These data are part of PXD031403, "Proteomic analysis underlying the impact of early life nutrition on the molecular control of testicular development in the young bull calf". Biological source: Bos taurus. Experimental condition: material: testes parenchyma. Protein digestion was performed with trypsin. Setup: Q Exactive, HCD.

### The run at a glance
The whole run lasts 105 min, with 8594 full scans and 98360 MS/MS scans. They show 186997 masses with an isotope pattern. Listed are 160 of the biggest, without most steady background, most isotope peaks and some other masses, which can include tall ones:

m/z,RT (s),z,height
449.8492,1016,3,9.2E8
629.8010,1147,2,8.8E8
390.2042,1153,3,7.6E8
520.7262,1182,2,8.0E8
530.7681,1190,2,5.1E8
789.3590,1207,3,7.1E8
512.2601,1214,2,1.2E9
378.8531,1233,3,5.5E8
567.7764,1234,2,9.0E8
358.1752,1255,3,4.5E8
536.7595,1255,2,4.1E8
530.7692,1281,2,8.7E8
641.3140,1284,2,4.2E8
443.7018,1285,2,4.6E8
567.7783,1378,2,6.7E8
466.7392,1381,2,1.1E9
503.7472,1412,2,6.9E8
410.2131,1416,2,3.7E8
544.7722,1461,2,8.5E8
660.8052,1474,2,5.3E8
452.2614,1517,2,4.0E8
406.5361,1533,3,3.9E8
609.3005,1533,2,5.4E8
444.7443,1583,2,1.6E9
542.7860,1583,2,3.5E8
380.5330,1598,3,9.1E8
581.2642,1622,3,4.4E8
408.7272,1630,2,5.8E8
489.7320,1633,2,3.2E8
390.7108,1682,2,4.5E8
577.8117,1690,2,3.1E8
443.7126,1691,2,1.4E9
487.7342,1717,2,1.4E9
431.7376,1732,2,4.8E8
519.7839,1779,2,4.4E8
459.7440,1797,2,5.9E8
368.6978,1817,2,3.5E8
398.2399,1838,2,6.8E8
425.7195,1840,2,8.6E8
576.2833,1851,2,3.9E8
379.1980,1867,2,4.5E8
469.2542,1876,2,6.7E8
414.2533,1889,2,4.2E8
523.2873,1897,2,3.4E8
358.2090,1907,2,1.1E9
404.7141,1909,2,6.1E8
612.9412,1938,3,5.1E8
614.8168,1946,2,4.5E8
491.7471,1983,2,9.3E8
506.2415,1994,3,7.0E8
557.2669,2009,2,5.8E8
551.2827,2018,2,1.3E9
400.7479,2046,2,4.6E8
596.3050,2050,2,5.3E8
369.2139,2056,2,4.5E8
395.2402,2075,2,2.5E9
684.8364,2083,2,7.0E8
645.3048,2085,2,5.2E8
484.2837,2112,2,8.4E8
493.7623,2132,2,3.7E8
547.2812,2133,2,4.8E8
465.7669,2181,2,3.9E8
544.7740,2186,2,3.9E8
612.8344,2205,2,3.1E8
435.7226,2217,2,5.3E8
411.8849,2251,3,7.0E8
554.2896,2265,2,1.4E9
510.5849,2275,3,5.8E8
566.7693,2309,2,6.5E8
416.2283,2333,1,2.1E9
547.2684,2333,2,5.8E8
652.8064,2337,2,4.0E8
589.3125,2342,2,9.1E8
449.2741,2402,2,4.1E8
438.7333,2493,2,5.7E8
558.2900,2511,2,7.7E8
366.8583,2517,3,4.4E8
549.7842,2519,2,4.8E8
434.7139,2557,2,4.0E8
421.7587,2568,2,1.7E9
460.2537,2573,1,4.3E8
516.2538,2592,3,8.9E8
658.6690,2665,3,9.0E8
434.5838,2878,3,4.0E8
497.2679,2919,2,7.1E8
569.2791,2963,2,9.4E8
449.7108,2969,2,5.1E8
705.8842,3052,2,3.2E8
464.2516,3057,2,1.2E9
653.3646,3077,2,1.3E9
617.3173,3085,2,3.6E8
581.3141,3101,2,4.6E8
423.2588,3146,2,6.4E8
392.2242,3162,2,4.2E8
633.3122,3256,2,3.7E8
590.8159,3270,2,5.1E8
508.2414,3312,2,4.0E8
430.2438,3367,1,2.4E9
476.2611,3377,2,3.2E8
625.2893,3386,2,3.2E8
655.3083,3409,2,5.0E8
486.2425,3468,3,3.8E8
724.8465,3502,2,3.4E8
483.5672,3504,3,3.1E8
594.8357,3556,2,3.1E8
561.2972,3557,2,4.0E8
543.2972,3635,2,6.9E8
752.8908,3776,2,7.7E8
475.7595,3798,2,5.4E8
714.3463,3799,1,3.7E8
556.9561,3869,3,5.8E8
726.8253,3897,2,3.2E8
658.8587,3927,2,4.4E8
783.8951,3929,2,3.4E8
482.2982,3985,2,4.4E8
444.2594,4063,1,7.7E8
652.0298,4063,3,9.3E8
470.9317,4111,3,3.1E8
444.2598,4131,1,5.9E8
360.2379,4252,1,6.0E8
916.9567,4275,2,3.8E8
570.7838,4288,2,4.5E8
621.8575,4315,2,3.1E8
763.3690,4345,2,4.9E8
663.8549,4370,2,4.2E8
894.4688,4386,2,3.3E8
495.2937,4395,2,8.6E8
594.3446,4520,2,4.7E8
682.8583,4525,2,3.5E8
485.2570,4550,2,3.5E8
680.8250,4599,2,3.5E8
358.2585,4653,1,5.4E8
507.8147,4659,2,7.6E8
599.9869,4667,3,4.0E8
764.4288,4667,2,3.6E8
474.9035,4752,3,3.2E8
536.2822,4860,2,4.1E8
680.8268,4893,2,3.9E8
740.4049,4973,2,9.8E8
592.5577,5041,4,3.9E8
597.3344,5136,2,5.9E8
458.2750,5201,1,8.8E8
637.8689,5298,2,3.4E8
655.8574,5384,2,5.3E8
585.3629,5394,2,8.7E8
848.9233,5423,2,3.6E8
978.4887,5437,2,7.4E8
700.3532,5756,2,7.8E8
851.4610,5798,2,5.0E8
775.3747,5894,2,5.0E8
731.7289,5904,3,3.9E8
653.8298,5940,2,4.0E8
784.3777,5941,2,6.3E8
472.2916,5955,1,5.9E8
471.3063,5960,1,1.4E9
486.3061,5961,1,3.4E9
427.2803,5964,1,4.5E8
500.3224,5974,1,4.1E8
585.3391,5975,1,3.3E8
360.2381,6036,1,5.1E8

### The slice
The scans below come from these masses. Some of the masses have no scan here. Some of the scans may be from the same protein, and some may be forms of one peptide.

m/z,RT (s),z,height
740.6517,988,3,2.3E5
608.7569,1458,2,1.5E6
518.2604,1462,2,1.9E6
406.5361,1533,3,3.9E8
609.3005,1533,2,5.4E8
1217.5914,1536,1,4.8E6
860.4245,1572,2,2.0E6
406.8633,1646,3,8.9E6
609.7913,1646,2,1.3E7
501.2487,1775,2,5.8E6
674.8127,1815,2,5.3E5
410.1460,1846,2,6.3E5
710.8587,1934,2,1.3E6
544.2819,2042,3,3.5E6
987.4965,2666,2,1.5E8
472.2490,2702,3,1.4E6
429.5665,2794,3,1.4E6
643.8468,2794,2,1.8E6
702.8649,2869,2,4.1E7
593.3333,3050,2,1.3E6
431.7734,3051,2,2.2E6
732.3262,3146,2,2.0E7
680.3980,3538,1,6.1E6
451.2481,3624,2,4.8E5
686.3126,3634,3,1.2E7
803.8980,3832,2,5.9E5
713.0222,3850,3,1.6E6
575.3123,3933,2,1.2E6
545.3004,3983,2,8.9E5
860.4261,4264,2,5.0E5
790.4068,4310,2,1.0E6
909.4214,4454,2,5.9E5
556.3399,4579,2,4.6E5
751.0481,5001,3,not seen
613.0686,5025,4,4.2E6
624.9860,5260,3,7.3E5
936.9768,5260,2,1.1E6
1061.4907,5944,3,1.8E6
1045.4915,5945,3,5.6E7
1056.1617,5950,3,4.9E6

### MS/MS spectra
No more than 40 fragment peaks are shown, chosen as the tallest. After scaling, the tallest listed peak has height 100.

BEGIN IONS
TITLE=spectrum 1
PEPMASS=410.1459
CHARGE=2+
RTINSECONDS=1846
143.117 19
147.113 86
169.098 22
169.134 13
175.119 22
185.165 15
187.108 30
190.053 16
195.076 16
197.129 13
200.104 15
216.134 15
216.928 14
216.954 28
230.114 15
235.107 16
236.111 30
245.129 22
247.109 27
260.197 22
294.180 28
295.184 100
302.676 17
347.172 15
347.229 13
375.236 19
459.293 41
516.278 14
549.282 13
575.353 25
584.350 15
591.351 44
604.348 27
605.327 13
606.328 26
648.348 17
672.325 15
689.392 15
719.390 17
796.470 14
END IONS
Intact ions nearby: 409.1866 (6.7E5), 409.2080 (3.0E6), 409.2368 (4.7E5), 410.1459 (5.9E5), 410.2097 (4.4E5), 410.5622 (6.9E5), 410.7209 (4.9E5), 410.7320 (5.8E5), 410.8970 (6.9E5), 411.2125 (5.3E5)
Match: no confident match

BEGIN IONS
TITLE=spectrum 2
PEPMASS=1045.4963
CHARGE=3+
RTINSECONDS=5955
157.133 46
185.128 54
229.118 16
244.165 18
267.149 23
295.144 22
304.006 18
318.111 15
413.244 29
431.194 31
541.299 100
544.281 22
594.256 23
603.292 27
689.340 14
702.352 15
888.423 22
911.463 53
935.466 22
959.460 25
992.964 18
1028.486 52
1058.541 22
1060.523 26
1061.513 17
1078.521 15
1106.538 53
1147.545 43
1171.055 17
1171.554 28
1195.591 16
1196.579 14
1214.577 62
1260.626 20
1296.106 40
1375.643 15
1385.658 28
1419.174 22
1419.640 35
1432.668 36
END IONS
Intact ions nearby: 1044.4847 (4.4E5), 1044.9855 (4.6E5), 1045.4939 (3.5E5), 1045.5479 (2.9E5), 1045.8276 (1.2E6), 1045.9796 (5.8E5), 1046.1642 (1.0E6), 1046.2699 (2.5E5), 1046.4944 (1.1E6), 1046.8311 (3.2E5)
Match: ALIDMYSEGVADLGEMIMHFPLC[+57.0215]PPAEK (high)
Source protein: Glutathione S-transferase A1 (GSTA1, Q28035)
Fragment annotation:
ion	m/z
y(5)	541.299
y(8)	911.463
y(9)	1058.541
y(10)	1195.591
y(16) 2+	935.466
y(17) 2+	992.964
y(18) 2+	1028.486
y(20) 2+	1106.538
y(21) 2+	1171.055
y(22) 2+	1214.577
y(23) 2+	1296.106
b(2)	185.128
b(4)	413.244
b(5)	544.281
b(6)-H2O	689.340
b(10)-H2O	1061.513
b(25)-H2O 2+	1385.658
a(2)	157.133
internal-ID	229.118
internal-GEM	318.111
internal-LGEM	431.194
y(21) 2+ M+1	1171.554

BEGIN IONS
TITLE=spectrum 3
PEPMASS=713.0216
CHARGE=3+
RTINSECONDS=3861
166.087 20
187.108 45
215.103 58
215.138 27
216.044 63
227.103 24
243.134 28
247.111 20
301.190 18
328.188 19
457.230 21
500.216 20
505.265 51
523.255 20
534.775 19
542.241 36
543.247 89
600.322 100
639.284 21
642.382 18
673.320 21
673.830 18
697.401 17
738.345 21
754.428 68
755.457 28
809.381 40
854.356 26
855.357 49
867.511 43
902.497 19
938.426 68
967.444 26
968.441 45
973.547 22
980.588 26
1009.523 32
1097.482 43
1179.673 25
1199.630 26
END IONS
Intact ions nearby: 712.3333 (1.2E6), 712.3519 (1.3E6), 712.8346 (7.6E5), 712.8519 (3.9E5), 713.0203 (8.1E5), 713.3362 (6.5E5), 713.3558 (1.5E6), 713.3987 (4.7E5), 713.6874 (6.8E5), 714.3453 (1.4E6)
Match: VHVSEEGAEPEAM[+15.9949]LEVLGPK (high)
Source protein: Gelsolin (GSN, Q3SX14)
Fragment annotation:
ion	m/z
y(3)	301.190
y(6)	642.382
y(7)	755.457
y(8)	902.497
y(9)	973.547
y(11)	1199.630
y(11) 2+	600.322
b(7)	738.345
b(8)	809.381
b(9)	938.426

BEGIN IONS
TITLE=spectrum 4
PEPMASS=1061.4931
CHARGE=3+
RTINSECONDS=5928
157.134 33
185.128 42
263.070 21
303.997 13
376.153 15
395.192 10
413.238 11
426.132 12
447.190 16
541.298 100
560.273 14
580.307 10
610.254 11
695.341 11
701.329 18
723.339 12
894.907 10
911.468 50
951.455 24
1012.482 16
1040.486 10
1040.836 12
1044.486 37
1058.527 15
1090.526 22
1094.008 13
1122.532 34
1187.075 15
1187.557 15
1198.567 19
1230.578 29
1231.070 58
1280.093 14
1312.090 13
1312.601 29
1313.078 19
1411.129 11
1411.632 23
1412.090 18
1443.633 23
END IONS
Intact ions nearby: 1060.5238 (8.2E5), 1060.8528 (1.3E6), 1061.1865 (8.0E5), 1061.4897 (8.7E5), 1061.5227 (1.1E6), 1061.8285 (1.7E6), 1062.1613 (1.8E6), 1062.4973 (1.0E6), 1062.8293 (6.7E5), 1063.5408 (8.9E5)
Match: ALIDM[+15.9949]YSEGVADLGEMIM[+31.9898]HFPLC[+57.0215]PPAEK (very low); ALIDM[+15.9949]YSEGVADLGEM[+31.9898]IMHFPLC[+57.0215]PPAEK (very low)
Source protein: Glutathione S-transferase A1 (GSTA1, Q28035), if the peptide is right
Fragment annotation (top candidate):
ion	m/z
y(5)	541.298
y(6)	701.329
y(8)	911.468
y(9)	1058.527
y(15) 2+	894.907
y(16) 2+	951.455
y(18) 2+	1044.486
y(19) 2+	1094.008
y(20) 2+	1122.532
y(22) 2+	1230.578
y(23) 2+	1312.090
b(2)	185.128
b(4)	413.238
b(5)	560.273
b(6)	723.339
b(23)-H2O 2+	1312.601
a(2)	157.134
a(6)	695.341
internal-DM[+15.9949]	263.070
internal-IDM[+15.9949]	376.153
internal-PPAE	395.192
internal-DM[+15.9949]Y	426.132
y(22) 2+ M+1	1231.070

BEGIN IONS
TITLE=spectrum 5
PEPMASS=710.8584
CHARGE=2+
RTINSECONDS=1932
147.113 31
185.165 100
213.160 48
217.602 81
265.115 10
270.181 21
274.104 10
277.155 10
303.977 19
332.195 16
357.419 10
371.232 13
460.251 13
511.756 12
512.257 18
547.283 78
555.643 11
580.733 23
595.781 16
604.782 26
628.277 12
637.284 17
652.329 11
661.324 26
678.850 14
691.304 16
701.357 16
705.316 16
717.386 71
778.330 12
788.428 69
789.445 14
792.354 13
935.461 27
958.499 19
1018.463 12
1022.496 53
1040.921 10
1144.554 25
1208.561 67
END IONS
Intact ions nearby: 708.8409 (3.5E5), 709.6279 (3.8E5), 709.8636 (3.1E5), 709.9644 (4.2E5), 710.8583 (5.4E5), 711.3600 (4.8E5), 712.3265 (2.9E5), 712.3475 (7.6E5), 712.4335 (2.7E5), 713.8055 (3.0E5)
Match: VLGESM[+15.9949]AGISQNAK (very high)
Source protein: Talin 2 (TLN2, F1MQI1)
Fragment annotation:
ion	m/z
y(1)	147.113
y(3)	332.195
y(4)	460.251
y(5)	547.283
y(7)	717.386
y(8)	788.428
y(9)	935.461
y(10)	1022.496
y(12)	1208.561
y(12) 2+	604.782
y(13) 2+	661.324
b(2)	213.160
b(3)	270.181
y(10)-CH4SO	958.499
y(12)-CH4SO	1144.554
y(12)-H2O 2+	595.781
a(2)	185.165
internal-GES	274.104

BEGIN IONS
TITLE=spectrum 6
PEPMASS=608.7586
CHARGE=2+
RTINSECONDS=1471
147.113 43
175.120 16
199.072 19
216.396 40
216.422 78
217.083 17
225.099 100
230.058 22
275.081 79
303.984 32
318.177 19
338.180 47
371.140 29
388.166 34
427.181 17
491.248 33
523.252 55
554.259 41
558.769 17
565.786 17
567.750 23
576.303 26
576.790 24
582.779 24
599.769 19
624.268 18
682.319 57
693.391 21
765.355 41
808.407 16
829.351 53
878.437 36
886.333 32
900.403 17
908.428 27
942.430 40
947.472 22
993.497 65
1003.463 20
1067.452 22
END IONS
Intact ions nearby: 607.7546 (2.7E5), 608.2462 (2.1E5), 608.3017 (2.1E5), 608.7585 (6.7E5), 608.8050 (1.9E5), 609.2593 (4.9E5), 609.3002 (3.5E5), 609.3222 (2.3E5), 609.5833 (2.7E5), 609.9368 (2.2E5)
Match: C[+57.0215]NLM[+15.9949]QSEYR (very high)
Source protein: Syntaxin-4 (STX4, Q3SWZ3)
Fragment annotation:
ion	m/z
y(1)	175.120
y(2)	338.180
y(4)	554.259
y(5)	682.319
y(6)	829.351
y(7)	942.430
b(2)	275.081
b(3)	388.166
y(6)-CH4SO	765.355
y(7)-CH4SO	878.437
b(3)-NH3	371.140

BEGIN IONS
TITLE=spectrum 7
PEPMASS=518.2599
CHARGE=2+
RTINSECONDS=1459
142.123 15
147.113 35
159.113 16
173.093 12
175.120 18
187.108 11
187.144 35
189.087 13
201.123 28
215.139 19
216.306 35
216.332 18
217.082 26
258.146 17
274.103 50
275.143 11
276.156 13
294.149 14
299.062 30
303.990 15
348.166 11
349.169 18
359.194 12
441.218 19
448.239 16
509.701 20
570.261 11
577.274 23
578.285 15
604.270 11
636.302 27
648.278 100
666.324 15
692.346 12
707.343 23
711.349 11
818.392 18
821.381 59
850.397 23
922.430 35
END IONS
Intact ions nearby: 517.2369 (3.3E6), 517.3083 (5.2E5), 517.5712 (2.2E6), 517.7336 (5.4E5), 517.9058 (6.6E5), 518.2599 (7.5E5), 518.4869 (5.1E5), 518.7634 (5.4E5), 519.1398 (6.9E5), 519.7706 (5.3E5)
Match: ITNAGMVSDK (very high)
Source protein: Syntaxin-4 (STX4, Q3SWZ3)
Fragment annotation:
ion	m/z
y(1)	147.113
y(3)	349.169
y(4)	448.239
y(6)	636.302
y(7)	707.343
y(8)	821.381
y(9)	922.430
b(2)	215.139
a(2)	187.144

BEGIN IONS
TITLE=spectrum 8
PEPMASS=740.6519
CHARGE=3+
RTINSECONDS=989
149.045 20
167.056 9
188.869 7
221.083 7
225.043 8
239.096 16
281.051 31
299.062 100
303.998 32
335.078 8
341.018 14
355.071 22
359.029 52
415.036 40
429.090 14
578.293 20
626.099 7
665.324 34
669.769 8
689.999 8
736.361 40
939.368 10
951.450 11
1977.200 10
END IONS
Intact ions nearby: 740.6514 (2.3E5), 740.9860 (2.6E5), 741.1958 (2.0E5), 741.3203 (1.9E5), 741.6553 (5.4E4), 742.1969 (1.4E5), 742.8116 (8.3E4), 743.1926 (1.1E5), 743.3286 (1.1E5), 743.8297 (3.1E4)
Match: HLNGEEDGSSDQSQASGTTSGR (low)
Source protein: MAGE family member D2 (MAGED2, Q17QL4), if the peptide is right
Fragment annotation:
ion	m/z
y(6)	578.293
y(7)	665.324
y(8)	736.361
y(10)	951.450
b(13)-H2O 2+	669.769

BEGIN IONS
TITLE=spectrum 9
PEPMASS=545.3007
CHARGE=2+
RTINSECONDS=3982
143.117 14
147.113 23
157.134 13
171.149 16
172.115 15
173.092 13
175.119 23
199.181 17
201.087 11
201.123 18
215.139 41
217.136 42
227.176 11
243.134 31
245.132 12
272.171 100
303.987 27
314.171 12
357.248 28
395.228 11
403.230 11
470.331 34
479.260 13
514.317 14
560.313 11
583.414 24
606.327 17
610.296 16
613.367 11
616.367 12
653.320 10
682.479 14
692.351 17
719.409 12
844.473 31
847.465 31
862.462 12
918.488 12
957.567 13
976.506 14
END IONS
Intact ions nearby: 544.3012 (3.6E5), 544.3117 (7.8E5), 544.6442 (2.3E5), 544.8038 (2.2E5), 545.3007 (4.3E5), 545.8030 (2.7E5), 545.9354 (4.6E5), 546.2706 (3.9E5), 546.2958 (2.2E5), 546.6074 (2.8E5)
Match: LEAYILDPR (very high)
Source protein: C3 and PZP like alpha-2-macroglobulin domain containing 8 (CPAMD8, E1BAA2)
Fragment annotation:
ion	m/z
y(1)	175.119
y(2)	272.171
y(5)	613.367
y(7)	847.465
y(8)	976.506
b(2)	243.134
b(3)	314.171
a(2)	215.139

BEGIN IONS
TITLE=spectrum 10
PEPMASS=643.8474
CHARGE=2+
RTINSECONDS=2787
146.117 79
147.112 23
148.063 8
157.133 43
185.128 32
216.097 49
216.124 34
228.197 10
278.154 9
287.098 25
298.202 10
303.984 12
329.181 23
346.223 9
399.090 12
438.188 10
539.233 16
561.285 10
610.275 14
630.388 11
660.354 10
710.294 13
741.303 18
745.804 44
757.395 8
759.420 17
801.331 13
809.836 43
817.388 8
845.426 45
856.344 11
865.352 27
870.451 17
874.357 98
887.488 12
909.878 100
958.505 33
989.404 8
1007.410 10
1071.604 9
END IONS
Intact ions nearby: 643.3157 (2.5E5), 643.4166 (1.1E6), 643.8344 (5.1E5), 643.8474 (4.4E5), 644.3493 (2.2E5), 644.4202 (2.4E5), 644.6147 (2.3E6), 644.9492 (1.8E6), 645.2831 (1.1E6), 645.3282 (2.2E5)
Match: TNILGQVGHGYK (very high)
Source protein: Short/branched chain specific acyl-CoA dehydrogenase, mitochondrial (ACADSB, Q5EAD4)
Fragment annotation:
ion	m/z
y(1)	147.112
y(5)	561.285
y(6)	660.354
y(8)	845.426
y(9)	958.505
y(10)	1071.604
b(2)	216.097
b(3)	329.181

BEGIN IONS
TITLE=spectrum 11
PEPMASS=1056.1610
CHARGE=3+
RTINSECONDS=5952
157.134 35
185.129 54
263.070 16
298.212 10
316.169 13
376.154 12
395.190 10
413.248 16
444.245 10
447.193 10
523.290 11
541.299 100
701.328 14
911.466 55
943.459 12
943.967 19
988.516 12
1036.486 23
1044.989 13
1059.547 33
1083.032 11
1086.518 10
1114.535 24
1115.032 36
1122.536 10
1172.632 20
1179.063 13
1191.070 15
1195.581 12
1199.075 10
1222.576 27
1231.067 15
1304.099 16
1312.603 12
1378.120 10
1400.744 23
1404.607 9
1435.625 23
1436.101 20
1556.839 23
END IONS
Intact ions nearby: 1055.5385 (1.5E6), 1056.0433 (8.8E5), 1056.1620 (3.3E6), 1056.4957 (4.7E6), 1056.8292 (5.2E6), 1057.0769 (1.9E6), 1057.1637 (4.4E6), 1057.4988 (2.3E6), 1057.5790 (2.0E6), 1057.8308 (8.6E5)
Match: ALIDM[+15.9949]YSEGVADLGEMIM[+15.9949]HFPLC[+57.0215]PPAEK (low); ALIDM[+15.9949]YSEGVADLGEM[+15.9949]IMHFPLC[+57.0215]PPAEK (low)
Source protein: Glutathione S-transferase A1 (GSTA1, Q28035)
Fragment annotation (top candidate):
ion	m/z
y(4)	444.245
y(5)	541.299
y(6)	701.328
y(8)	911.466
y(16) 2+	943.459
y(18) 2+	1036.486
y(20) 2+	1114.535
y(21) 2+	1179.063
y(22) 2+	1222.576
y(23) 2+	1304.099
b(2)	185.129
b(3)	298.212
y(5)-H2O	523.290
a(2)	157.134
internal-DM[+15.9949]	263.070
internal-IDM[+15.9949]	376.154
internal-PPAE	395.190
y(16) 2+ M+1	943.967
y(20) 2+ M+1	1115.032

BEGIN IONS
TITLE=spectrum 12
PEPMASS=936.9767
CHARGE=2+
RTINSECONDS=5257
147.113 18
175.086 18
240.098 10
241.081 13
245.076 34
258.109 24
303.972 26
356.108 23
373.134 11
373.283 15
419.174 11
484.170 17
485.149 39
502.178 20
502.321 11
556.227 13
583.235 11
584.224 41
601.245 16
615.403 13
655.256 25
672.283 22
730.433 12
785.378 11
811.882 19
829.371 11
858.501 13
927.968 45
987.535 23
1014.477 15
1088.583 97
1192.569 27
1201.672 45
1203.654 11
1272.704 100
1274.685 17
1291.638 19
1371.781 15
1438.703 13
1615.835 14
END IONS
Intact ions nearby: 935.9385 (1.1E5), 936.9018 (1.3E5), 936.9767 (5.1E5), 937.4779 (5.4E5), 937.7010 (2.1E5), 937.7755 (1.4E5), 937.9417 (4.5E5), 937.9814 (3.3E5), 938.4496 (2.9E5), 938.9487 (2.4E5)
Match: QEDEVAITEQDLELIK (very high)
Source protein: Syntaxin-12 (STX12, A7MAZ2)
Fragment annotation:
ion	m/z
y(1)	147.113
y(3)	373.283
y(4)	502.321
y(5)	615.403
y(6)	730.433
y(7)	858.501
y(8)	987.535
y(9)	1088.583
y(10)	1201.672
y(11)	1272.704
y(12)	1371.781
y(14)	1615.835
b(2)	258.109
b(3)	373.134
b(4)	502.178
b(5)	601.245
b(6)	672.283
b(7)	785.378
b(2)-H2O	240.098
b(2)-NH3	241.081
b(3)-NH3	356.108
b(4)-H2O	484.170
b(4)-NH3	485.149
b(5)-H2O	583.235
b(5)-NH3	584.224
b(6)-NH3	655.256
parent-H2O 2+	927.968
internal-ED	245.076

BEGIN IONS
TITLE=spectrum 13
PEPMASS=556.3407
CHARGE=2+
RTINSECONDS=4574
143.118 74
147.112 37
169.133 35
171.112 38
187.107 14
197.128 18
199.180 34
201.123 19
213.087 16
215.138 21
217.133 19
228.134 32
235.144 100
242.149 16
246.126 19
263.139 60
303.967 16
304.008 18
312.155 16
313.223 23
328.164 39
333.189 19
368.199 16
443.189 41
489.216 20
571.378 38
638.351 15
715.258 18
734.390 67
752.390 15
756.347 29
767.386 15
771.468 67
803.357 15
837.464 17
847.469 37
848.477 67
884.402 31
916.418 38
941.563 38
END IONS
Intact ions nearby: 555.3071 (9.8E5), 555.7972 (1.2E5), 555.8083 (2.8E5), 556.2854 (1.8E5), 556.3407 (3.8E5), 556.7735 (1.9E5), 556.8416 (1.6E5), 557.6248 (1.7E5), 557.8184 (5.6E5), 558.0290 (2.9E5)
Match: GLGIAEPTLLK (very high)
Source protein: C3 and PZP like alpha-2-macroglobulin domain containing 8 (CPAMD8, E1BAA2)
Fragment annotation:
ion	m/z
y(1)	147.112
y(5)	571.378
y(9)	941.563
b(2)	171.112
b(3)	228.134
b(7)	638.351
a(2)	143.118
internal-GIA	242.149

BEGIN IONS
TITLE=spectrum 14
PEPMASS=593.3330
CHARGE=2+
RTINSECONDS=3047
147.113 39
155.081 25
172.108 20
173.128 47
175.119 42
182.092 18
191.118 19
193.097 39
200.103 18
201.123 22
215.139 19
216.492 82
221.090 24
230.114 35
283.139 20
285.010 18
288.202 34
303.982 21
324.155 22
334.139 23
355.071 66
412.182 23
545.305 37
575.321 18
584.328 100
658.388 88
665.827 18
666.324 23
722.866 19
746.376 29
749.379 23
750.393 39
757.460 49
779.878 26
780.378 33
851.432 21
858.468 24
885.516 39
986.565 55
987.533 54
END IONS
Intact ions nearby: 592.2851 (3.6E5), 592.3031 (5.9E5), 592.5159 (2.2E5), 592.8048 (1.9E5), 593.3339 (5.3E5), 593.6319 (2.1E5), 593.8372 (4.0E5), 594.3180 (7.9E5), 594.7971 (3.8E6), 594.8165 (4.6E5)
Match: QATQVLQEIR (very high)
Source protein: Pleckstrin homology domain-containing family O member 2 (PLEKHO2, Q32LQ1)
Fragment annotation:
ion	m/z
y(1)	175.119
y(2)	288.202
y(4)	545.305
y(5)	658.388
y(6)	757.460
y(7)	885.516
y(8)	986.565
b(2)	200.103
b(2)-H2O	182.092
b(3)-H2O	283.139
b(4)-NH3	412.182
a(2)	172.108
parent-H2O 2+	584.328

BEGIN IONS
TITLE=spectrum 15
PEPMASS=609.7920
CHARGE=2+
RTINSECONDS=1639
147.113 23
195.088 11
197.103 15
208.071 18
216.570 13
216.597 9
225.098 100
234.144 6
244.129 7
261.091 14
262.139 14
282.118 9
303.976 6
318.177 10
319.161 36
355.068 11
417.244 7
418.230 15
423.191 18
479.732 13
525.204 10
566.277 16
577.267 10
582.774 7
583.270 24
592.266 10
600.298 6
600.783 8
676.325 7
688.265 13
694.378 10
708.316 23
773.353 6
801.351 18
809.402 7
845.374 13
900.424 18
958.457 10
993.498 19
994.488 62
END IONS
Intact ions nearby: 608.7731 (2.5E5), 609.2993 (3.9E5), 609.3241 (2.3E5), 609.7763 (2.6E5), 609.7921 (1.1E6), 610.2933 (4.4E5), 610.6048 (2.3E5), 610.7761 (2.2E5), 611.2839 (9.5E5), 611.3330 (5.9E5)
Match: SHGQDYLVGN[+0.9840]K (very high)
Source protein: Glutathione S-transferase A1 (GSTA1, Q28035)
Fragment annotation:
ion	m/z
y(1)	147.113
y(2)	262.139
y(3)	319.161
y(4)	418.230
y(6)	694.378
y(7)	809.402
y(9)	994.488
y(10) 2+	566.277
b(2)	225.098
b(3)	282.118
b(5)	525.204
b(6)	688.265
b(7)	801.351
b(8)	900.424
y(2)-H2O	244.129
a(2)	197.103
a(7)	773.353
parent-H2O 2+	600.783
internal-HG	195.088

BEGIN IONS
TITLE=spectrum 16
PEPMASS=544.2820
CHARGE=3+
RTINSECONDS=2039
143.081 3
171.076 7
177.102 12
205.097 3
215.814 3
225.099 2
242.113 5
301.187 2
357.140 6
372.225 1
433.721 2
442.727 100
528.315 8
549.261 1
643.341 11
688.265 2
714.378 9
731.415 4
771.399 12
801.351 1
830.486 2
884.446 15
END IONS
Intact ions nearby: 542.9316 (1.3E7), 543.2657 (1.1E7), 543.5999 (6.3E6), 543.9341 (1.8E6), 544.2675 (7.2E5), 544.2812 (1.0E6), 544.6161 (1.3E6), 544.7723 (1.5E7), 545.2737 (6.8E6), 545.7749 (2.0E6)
Match: SHGQDYLVGNK[+57.0215]LSR (very low)
Source protein: Glutathione S-transferase A1 (GSTA1, Q28035), if the peptide is right
Fragment annotation:
ion	m/z
y(6)	731.415
y(7)	830.486
b(2)	225.099
b(6)	688.265
b(7)	801.351
y(6)-NH3	714.378

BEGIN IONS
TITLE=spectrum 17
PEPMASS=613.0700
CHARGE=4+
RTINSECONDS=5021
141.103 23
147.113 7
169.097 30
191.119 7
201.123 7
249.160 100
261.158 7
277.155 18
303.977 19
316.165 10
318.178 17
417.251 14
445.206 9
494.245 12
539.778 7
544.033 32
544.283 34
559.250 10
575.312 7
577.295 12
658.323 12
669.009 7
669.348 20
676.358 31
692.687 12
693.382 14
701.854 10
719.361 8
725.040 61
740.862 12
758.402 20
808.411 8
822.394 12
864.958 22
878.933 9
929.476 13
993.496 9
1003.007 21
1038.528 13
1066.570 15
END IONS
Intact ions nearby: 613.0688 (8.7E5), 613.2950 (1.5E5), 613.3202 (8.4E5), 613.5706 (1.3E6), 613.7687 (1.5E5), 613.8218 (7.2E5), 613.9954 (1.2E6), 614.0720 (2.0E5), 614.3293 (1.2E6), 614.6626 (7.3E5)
Match: YLPAFENVLK[+57.0215]SHGQDYLVGNK (moderate); YLPAFENVLKSH[+57.0215]GQDYLVGNK (very low)
Source protein: Glutathione S-transferase A1 (GSTA1, Q28035), if the peptide is right
Fragment annotation (top candidate):
ion	m/z
y(1)	147.113
y(2)	261.158
y(3)	318.178
y(4)	417.251
y(6)	693.382
y(7)	808.411
y(9)	993.496
y(12) 2+	701.854
y(13) 2+	758.402
y(15) 2+	864.958
y(16) 2+	929.476
y(17) 2+	1003.007
y(17) 3+	669.009
y(18) 2+	1038.528
y(18) 3+	692.687
y(19) 3+	725.040
y(19) 4+	544.033
b(2)	277.155
b(15) 2+	878.933
y(6)-NH3	676.358
a(2)	249.160
internal-PA-CO	141.103
internal-PA	169.097
internal-PAF	316.165
internal-PAFE	445.206
internal-PAFEN	559.250
internal-PAFENV	658.323
y(19) 4+ M+1	544.283

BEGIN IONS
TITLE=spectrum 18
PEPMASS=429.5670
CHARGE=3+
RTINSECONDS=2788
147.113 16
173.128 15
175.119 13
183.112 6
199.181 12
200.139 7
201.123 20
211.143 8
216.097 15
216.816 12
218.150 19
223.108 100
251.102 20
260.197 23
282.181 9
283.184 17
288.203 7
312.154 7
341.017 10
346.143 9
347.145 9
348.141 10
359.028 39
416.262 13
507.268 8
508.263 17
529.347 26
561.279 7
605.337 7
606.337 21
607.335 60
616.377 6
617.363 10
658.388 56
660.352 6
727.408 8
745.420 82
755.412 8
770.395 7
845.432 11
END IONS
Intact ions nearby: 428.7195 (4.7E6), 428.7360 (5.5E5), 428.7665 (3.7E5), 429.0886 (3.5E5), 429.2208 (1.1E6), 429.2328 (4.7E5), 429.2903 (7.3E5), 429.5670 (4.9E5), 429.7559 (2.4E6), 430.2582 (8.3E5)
Same neutral mass as scan 10, at another charge and at about the same time. Shared peaks include that scan's b(2), y(1), y(5), y(6) and y(8).
Match: TNILGQVGHGYK (high)
Source protein: Short/branched chain specific acyl-CoA dehydrogenase, mitochondrial (ACADSB, Q5EAD4)
Fragment annotation:
ion	m/z
y(1)	147.113
y(5)	561.279
y(6)	660.352
y(8)	845.432
b(2)	216.097
b(3)-NH3	312.154

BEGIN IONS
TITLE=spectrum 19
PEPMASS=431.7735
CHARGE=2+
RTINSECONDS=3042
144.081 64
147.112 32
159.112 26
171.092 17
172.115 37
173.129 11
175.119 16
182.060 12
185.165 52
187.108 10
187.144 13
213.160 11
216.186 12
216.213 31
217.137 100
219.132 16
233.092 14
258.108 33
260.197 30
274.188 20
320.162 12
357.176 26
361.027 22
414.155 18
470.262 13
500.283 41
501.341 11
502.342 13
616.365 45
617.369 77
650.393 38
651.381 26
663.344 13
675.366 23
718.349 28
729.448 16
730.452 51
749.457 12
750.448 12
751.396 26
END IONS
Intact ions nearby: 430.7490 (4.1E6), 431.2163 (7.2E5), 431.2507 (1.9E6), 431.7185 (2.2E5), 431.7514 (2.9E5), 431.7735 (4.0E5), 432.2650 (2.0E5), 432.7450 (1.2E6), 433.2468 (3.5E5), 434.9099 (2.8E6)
Match: no peptide assigned

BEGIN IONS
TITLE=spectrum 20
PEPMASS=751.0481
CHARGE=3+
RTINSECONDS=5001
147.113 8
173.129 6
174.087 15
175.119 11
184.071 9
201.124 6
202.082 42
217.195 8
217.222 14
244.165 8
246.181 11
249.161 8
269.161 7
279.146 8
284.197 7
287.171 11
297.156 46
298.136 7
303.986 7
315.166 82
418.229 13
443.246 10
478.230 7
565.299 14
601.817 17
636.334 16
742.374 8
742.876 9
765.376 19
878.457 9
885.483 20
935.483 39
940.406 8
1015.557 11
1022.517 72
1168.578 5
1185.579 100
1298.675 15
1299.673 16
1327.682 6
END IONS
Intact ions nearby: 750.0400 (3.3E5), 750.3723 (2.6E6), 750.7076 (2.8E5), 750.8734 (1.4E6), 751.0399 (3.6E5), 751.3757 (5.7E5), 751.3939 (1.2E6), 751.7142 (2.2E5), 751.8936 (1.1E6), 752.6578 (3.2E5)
Match: GIILYSDPADYSAPGVQPYPK (low)
Source protein: N-acetylated-alpha-linked acidic dipeptidase 2 (NAALAD2, A0AAA9TAD7), if the peptide is right
Fragment annotation:
ion	m/z
y(1)	147.113
y(2)	244.165
y(8)	885.483
y(8) 2+	443.246
b(3)	284.197

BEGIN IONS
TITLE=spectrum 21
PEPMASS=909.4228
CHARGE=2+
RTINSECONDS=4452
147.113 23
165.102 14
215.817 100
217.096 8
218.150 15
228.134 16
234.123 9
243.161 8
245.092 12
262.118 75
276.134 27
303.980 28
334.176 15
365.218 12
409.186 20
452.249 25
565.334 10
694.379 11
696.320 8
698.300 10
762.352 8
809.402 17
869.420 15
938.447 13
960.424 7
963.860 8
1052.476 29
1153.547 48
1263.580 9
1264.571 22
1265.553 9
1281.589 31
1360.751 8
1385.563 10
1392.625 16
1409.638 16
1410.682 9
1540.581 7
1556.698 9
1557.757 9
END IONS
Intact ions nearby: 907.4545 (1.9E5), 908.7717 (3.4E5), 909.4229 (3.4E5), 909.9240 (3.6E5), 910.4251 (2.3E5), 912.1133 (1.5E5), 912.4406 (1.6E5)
Match: FNFQQTNEDELSFAK (very high)
Source protein: Rho guanine nucleotide exchange factor 7 (ARHGEF7, F1MBM9)
Fragment annotation:
ion	m/z
y(1)	147.113
y(2)	218.150
y(3)	365.218
y(4)	452.249
y(5)	565.334
y(6)	694.379
y(7)	809.402
y(8)	938.447
y(9)	1052.476
y(10)	1153.547
y(11)	1281.589
y(12)	1409.638
b(2)	262.118
b(3)	409.186
y(11)-H2O	1263.580
y(11)-NH3	1264.571
y(12)-NH3	1392.625
y(12)-H2O 2+	696.320
b(2)-NH3	245.092
a(2)	234.123
internal-FQ	276.134

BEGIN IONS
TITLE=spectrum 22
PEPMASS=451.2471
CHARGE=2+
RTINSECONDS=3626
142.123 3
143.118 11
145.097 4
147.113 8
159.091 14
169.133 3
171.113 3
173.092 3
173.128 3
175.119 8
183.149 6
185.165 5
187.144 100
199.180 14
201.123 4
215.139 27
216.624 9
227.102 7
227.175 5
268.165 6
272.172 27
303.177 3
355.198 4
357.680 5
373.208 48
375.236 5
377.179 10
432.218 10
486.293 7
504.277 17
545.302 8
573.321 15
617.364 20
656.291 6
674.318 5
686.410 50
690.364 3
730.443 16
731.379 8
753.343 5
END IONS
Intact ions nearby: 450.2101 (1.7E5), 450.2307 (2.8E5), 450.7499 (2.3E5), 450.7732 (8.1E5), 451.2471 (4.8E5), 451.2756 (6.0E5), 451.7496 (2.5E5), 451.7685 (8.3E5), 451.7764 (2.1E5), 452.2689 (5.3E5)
Match: GIWLEAGR (high)
Source protein: Talin 2 (TLN2, F1MQI1)
Fragment annotation:
ion	m/z
y(1)	175.119
y(3)	303.177
y(4)	432.218
y(5)	545.302
y(6)	731.379
b(2)	171.113
y(6)-NH3 2+	357.680
a(2)	143.118
immonium W	159.091
Another precursor seems to contribute: ATLLESIR/2 at m/z 451.77, with b(2) 173.092, y(3) 375.236, y(4) 504.277, y(5) 617.364, y(6) 730.443

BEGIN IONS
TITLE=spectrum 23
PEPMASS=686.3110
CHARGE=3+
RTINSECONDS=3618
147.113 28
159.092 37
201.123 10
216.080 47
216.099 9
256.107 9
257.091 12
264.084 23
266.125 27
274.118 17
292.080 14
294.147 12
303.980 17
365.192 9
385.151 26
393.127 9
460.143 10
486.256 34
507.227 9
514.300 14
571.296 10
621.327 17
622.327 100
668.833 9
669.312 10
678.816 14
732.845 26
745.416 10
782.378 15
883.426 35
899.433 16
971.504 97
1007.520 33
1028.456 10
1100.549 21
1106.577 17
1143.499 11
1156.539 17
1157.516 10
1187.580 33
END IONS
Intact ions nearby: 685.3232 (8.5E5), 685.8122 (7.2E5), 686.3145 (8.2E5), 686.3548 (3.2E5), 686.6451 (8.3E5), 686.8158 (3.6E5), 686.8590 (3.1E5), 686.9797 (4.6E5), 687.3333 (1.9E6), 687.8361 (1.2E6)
Match: C[+57.0215]MTTVSWDGDKLEC[+57.0215]VQK (high)
Source protein: Retinol-binding protein 1 (RBP1, P02694)
Fragment annotation:
ion	m/z
y(1)	147.113
y(12) 2+	732.845
y(13) 2+	782.378
y(15) 2+	883.426
b(2)	292.080
b(3)	393.127
a(2)	264.084
internal-DKLE	486.256
immonium W	159.092

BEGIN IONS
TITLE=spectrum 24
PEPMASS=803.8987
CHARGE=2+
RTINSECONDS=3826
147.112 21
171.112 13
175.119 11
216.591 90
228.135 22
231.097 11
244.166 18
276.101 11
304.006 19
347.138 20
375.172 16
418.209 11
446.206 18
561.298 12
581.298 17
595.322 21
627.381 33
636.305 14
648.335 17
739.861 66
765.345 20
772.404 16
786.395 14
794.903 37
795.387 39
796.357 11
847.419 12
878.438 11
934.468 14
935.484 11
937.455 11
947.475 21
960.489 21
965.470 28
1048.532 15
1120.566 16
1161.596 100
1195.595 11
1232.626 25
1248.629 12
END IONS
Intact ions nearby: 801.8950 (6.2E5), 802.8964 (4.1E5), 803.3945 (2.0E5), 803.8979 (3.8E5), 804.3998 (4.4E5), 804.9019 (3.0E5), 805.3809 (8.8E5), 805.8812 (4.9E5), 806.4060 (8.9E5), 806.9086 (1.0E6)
Match: VAGM[+15.9949]APVSLEGFQER (very high)
Source protein: Cytoplasmic 60S subunit biogenesis factor ZNF622 (ZNF622, F1N194)
Fragment annotation:
ion	m/z
y(1)	175.119
y(5)	636.305
y(6)	765.345
y(7)	878.438
y(8)	965.470
y(10)	1161.596
y(10) 2+	581.298
y(11)	1232.626
b(2)	171.112
b(3)	228.135
b(4)	375.172
b(5)	446.206
a(5)	418.209
parent-H2O 2+	794.903
parent-NH3 2+	795.387
internal-AGM[+15.9949]	276.101
internal-AGM[+15.9949]A	347.138

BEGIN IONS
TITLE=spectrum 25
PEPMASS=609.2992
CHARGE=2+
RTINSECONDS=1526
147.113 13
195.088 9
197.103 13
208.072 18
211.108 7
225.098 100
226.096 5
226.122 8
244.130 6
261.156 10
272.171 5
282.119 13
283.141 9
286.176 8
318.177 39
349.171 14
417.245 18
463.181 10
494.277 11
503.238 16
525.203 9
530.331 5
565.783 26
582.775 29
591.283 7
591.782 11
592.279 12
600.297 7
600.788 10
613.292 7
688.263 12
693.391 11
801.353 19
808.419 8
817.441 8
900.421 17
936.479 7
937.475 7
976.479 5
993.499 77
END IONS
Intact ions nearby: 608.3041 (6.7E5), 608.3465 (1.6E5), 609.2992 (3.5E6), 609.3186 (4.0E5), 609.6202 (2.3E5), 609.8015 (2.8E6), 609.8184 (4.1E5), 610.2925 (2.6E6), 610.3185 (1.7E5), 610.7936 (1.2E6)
Compared with scan 15, the neutral mass is about 0.99 Da lighter. Shared peaks include scan 15's b(2), b(3), b(5), b(6), b(7), b(8) and y(1). Moved by the same mass: scan 15's y(2) to 261.156, y(3) to 318.177, y(4) to 417.245, y(6) to 693.391, y(7) to 808.419.
Match: SHGQDYLVGNK (very high)
Source protein: Glutathione S-transferase A1 (GSTA1, Q28035)
Fragment annotation:
ion	m/z
y(1)	147.113
y(2)	261.156
y(3)	318.177
y(4)	417.245
y(5)	530.331
y(6)	693.391
y(7)	808.419
y(8)	936.479
y(9)	993.499
y(10) 2+	565.783
b(2)	225.098
b(3)	282.119
b(5)	525.203
b(6)	688.263
b(7)	801.353
b(8)	900.421
y(2)-NH3	244.130
y(9)-NH3	976.479
a(2)	197.103
parent-H2O 2+	600.297
parent-NH3 2+	600.788
internal-HG	195.088
y(8) M+1	937.475

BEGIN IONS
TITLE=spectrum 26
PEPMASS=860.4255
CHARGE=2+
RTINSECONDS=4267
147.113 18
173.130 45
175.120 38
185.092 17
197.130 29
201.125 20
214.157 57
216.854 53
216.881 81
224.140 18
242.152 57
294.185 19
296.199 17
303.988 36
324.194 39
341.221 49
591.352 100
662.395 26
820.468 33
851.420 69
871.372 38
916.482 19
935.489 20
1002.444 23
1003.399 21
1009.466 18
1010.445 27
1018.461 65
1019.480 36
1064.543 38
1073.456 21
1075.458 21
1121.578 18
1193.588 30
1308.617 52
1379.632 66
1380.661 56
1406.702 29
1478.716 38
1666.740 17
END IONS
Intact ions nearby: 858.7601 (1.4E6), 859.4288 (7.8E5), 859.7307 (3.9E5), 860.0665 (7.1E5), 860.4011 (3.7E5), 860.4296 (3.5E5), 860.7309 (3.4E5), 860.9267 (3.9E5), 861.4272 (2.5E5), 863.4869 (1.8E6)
Match: QLVADEEDSAAPSLFK (very high)
Source protein: Conserved oligomeric Golgi complex subunit 1 (COG1, E1BK29)
Fragment annotation:
ion	m/z
y(1)	147.113
y(2)	294.185
y(5)	591.352
y(6)	662.395
y(8)	820.468
y(9)	935.489
y(10)	1064.543
y(11)	1193.588
y(12)	1308.617
y(13)	1379.632
y(14)	1478.716
b(2)	242.152
b(3)	341.221
b(2)-H2O	224.140
b(3)-NH3	324.194
a(2)	214.157
parent-H2O 2+	851.420
internal-SL-CO	173.130
internal-PS	185.092
internal-SL	201.125

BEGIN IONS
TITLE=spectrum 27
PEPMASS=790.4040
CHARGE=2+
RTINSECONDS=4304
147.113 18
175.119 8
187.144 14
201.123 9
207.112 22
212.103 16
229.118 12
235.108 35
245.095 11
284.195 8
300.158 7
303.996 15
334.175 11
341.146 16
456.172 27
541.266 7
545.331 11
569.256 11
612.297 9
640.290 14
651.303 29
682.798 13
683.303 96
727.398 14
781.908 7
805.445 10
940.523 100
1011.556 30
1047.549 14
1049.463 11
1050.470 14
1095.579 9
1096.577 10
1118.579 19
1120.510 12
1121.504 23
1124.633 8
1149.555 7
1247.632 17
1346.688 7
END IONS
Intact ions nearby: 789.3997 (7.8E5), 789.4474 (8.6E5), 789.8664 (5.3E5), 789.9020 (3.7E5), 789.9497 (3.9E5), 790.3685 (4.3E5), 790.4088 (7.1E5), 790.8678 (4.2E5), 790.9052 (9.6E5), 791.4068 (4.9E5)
Match: PNEDLAPAAEALAAAR (high)
Source protein: non-specific serine/threonine protein kinase (TP53RK, A0AAA9TU86)
Fragment annotation:
ion	m/z
y(1)	175.119
y(10)	940.523
y(11)	1011.556
y(12)	1124.633
b(2)	212.103
b(3)	341.146
b(4)	456.172
b(5)	569.256
b(6)	640.290
a(6)	612.297
internal-DLA	300.158

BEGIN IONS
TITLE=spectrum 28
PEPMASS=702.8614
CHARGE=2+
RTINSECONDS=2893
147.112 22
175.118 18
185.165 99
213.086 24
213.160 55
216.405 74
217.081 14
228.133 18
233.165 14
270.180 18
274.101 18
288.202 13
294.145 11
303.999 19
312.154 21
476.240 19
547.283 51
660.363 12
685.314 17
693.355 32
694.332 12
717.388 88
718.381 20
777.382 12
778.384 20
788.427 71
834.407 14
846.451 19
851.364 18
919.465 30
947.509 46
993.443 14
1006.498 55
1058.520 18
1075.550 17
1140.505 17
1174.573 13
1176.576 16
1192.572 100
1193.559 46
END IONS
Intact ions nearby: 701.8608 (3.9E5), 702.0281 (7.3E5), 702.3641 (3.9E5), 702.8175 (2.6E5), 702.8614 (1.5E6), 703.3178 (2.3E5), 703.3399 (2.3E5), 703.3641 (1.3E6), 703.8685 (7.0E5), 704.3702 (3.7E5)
Compared with scan 5, the neutral mass is about 15.99 Da lighter. The peaks in common include that scan's b(2), b(3), y(1), y(5), y(7) and y(8). Shifted by that mass: scan 5's y(9) to 919.465, y(10) to 1006.498, y(12) to 1192.572.
Match: VLGESMAGISQNAK (very high)
Source protein: Talin 2 (TLN2, F1MQI1)
Fragment annotation:
ion	m/z
y(1)	147.112
y(5)	547.283
y(6)	660.363
y(7)	717.388
y(8)	788.427
y(9)	919.465
y(10)	1006.498
y(12)	1192.572
b(2)	213.160
b(3)	270.180
a(2)	185.165
internal-ES	217.081
internal-GES	274.101

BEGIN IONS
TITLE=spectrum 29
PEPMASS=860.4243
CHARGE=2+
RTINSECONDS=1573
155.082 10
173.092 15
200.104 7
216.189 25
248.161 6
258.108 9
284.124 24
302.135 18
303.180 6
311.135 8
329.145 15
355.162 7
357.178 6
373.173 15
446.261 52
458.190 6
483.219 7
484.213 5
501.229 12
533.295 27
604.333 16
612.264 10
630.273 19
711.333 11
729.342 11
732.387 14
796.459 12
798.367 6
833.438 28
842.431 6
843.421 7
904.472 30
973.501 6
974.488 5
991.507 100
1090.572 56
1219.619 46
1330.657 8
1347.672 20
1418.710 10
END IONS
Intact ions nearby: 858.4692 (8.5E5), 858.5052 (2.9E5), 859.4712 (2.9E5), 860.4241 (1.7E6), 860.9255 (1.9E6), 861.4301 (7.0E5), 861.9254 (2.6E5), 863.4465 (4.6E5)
Match: ATEAQEVSATQASPTTK (very high)
Source protein: MAGE family member D2 (MAGED2, Q17QL4)
Fragment annotation:
ion	m/z
y(2)	248.161
y(4)	446.261
y(5)	533.295
y(6)	604.333
y(7)	732.387
y(8)	833.438
y(9)	904.472
y(10)	991.507
y(11)	1090.572
y(12)	1219.619
y(13)	1347.672
y(14)	1418.710
b(2)	173.092
b(3)	302.135
b(4)	373.173
b(5)	501.229
b(6)	630.273
b(7)	729.342
y(10)-H2O	973.501
y(10)-NH3	974.488
y(13)-NH3	1330.657
b(2)-H2O	155.082
b(3)-H2O	284.124
b(4)-H2O	355.162
b(5)-H2O	483.219
b(6)-H2O	612.264
b(7)-H2O	711.333
b(8)-H2O	798.367
internal-AQ	200.104
internal-QE	258.108
internal-EAQ-H2O	311.135
internal-EAQ	329.145
internal-QEV	357.178
internal-EAQE	458.190

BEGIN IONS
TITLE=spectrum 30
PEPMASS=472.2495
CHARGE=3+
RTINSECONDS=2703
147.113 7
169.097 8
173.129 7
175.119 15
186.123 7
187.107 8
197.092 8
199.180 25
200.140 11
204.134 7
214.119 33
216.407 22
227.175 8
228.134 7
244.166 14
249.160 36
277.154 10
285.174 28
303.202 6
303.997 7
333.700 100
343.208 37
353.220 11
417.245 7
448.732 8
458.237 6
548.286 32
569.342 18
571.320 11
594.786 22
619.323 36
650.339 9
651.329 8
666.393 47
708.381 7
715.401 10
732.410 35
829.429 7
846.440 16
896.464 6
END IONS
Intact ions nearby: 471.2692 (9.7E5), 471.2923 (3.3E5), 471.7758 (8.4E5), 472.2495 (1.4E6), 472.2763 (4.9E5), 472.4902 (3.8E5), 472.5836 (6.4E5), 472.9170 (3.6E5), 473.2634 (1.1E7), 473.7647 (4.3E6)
Match: ILYESTHLDPAR (very high)
Source protein: Cytochrome c oxidase assembly protein COX20, mitochondrial (COX20, A0AAA9SKV5)
Fragment annotation:
ion	m/z
y(1)	175.119
y(3)	343.208
y(4)	458.237
y(5)	571.320
y(6)	708.381
y(8)	896.464
y(8) 2+	448.732
y(10) 2+	594.786
y(11) 2+	651.329
b(2)	227.175
a(2)	199.180

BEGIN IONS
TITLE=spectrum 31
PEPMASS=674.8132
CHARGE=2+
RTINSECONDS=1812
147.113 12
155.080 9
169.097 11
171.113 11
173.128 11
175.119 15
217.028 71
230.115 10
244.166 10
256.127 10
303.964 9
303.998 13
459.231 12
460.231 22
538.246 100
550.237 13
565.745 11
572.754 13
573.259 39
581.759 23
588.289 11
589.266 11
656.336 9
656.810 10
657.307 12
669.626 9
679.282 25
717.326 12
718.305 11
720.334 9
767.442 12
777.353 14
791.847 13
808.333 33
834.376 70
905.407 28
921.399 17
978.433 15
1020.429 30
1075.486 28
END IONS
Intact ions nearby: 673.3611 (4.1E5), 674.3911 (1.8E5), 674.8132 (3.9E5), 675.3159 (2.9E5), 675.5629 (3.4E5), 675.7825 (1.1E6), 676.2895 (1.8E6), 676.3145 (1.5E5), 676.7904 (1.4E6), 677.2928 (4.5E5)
Match: VSSPGLEEAGC[+57.0215]SR (very high)
Source protein: BRCA1-A complex subunit RAP80 (UIMC1, G3N0S0)
Fragment annotation:
ion	m/z
y(1)	175.119
y(5)	550.237
y(6)	679.282
y(7)	808.333
y(8)	921.399
y(9)	978.433
y(10)	1075.486
y(10) 2+	538.246
y(11) 2+	581.759
y(11)-H2O 2+	572.754
b(2)-H2O	169.097
b(3)-H2O	256.127
internal-PG	155.080
internal-GL	171.113
Another precursor seems to contribute: DSQDAGGFGPEDR/2 at m/z 675.78, with y(5) 573.259, y(6) 720.334, y(7) 777.353, y(8) 834.376, y(9) 905.407

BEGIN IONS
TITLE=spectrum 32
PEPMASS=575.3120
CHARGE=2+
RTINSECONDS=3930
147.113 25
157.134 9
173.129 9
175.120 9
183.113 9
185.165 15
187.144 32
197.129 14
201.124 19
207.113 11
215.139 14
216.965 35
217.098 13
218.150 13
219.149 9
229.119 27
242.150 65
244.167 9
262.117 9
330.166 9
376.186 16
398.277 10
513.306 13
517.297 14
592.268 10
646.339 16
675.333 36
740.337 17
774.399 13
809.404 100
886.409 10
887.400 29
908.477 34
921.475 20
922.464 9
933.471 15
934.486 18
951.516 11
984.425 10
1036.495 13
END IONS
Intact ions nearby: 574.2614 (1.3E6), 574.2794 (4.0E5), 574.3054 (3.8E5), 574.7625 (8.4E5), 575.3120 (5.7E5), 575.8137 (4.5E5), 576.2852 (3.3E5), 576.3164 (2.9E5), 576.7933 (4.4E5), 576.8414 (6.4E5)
Match: GALVYELADAK (very high)
Source protein: N-acetylated-alpha-linked acidic dipeptidase 2 (NAALAD2, A0AAA9TAD7)
Fragment annotation:
ion	m/z
y(1)	147.113
y(2)	218.150
y(5)	517.297
y(6)	646.339
y(7)	809.404
y(8)	908.477
b(3)	242.150
y(2)-NH3	201.124
Another precursor seems to contribute: IDFVGELNDK/2 at m/z 575.29, with b(2) 229.119, b(3) 376.186, y(6) 675.333, b(7) 774.399, y(9) 1036.495

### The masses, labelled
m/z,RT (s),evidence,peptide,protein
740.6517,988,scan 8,HLNGEEDGSSDQSQASGTTSGR (uncertain),"MAGED2, if the peptide is right"
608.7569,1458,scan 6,C[+57.0215]NLM[+15.9949]QSEYR,STX4
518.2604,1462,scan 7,ITNAGMVSDK,STX4
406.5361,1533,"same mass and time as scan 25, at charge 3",SHGQDYLVGNK,GSTA1
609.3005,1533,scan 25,SHGQDYLVGNK,GSTA1
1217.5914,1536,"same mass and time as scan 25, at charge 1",SHGQDYLVGNK,GSTA1
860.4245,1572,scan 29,ATEAQEVSATQASPTTK,MAGED2
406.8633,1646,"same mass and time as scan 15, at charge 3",SHGQDYLVGN[+0.9840]K,GSTA1
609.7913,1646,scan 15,SHGQDYLVGN[+0.9840]K,GSTA1
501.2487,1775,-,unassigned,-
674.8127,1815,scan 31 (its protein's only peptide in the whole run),VSSPGLEEAGC[+57.0215]SR,UIMC1 (rests on one peptide)
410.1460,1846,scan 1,unassigned,-
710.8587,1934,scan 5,VLGESM[+15.9949]AGISQNAK,TLN2
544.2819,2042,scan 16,SHGQDYLVGNK[+57.0215]LSR (only a guess),"GSTA1, if the peptide is right"
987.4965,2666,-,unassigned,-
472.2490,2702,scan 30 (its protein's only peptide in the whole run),ILYESTHLDPAR,COX20 (rests on one peptide)
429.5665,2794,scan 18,TNILGQVGHGYK,ACADSB
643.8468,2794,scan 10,TNILGQVGHGYK,ACADSB
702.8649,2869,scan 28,VLGESMAGISQNAK,TLN2
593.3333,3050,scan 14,QATQVLQEIR,PLEKHO2
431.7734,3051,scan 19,unassigned,-
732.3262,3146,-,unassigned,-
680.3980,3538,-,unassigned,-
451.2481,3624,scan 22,GIWLEAGR,TLN2
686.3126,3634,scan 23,C[+57.0215]MTTVSWDGDKLEC[+57.0215]VQK,RBP1
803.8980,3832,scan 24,VAGM[+15.9949]APVSLEGFQER,ZNF622
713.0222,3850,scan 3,VHVSEEGAEPEAM[+15.9949]LEVLGPK,GSN
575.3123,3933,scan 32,GALVYELADAK,NAALAD2
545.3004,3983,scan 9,LEAYILDPR,CPAMD8
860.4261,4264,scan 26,QLVADEEDSAAPSLFK,COG1
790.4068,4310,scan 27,PNEDLAPAAEALAAAR,TP53RK
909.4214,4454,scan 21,FNFQQTNEDELSFAK,ARHGEF7
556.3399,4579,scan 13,GLGIAEPTLLK,CPAMD8
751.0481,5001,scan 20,GIILYSDPADYSAPGVQPYPK (uncertain),"NAALAD2, if the peptide is right"
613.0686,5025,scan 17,YLPAFENVLK[+57.0215]SHGQDYLVGNK (uncertain),"GSTA1, if the peptide is right"
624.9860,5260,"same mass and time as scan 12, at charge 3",QEDEVAITEQDLELIK,STX12
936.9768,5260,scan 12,QEDEVAITEQDLELIK,STX12
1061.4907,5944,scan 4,ALIDM[+15.9949]YSEGVADLGEMIM[+31.9898]HFPLC[+57.0215]PPAEK (only a guess),"GSTA1, if the peptide is right"
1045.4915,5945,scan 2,ALIDMYSEGVADLGEMIMHFPLC[+57.0215]PPAEK,GSTA1
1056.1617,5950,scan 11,ALIDM[+15.9949]YSEGVADLGEMIM[+15.9949]HFPLC[+57.0215]PPAEK (site uncertain),GSTA1

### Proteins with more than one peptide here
- Scans 2, 11, 15 and 25: 2 peptides of Glutathione S-transferase A1 (GSTA1, Q28035). These scans cover residues 90-117 and 142-152 of its 222 residues. Scans 4, 16 and 17 may belong here too.
- Scans 5, 22 and 28: 2 peptides of Talin 2 (TLN2, F1MQI1). These scans cover residues 61-68 and 1415-1428 of its 2553 residues.
- Scans 6 and 7: 2 peptides of Syntaxin-4 (STX4, Q3SWZ3). These scans cover residues 141-149 and 162-171 of its 297 residues.
- Scans 9 and 13: 2 peptides of C3 and PZP like alpha-2-macroglobulin domain containing 8 (CPAMD8, E1BAA2). These scans cover residues 210-218 and 835-845 of its 1839 residues.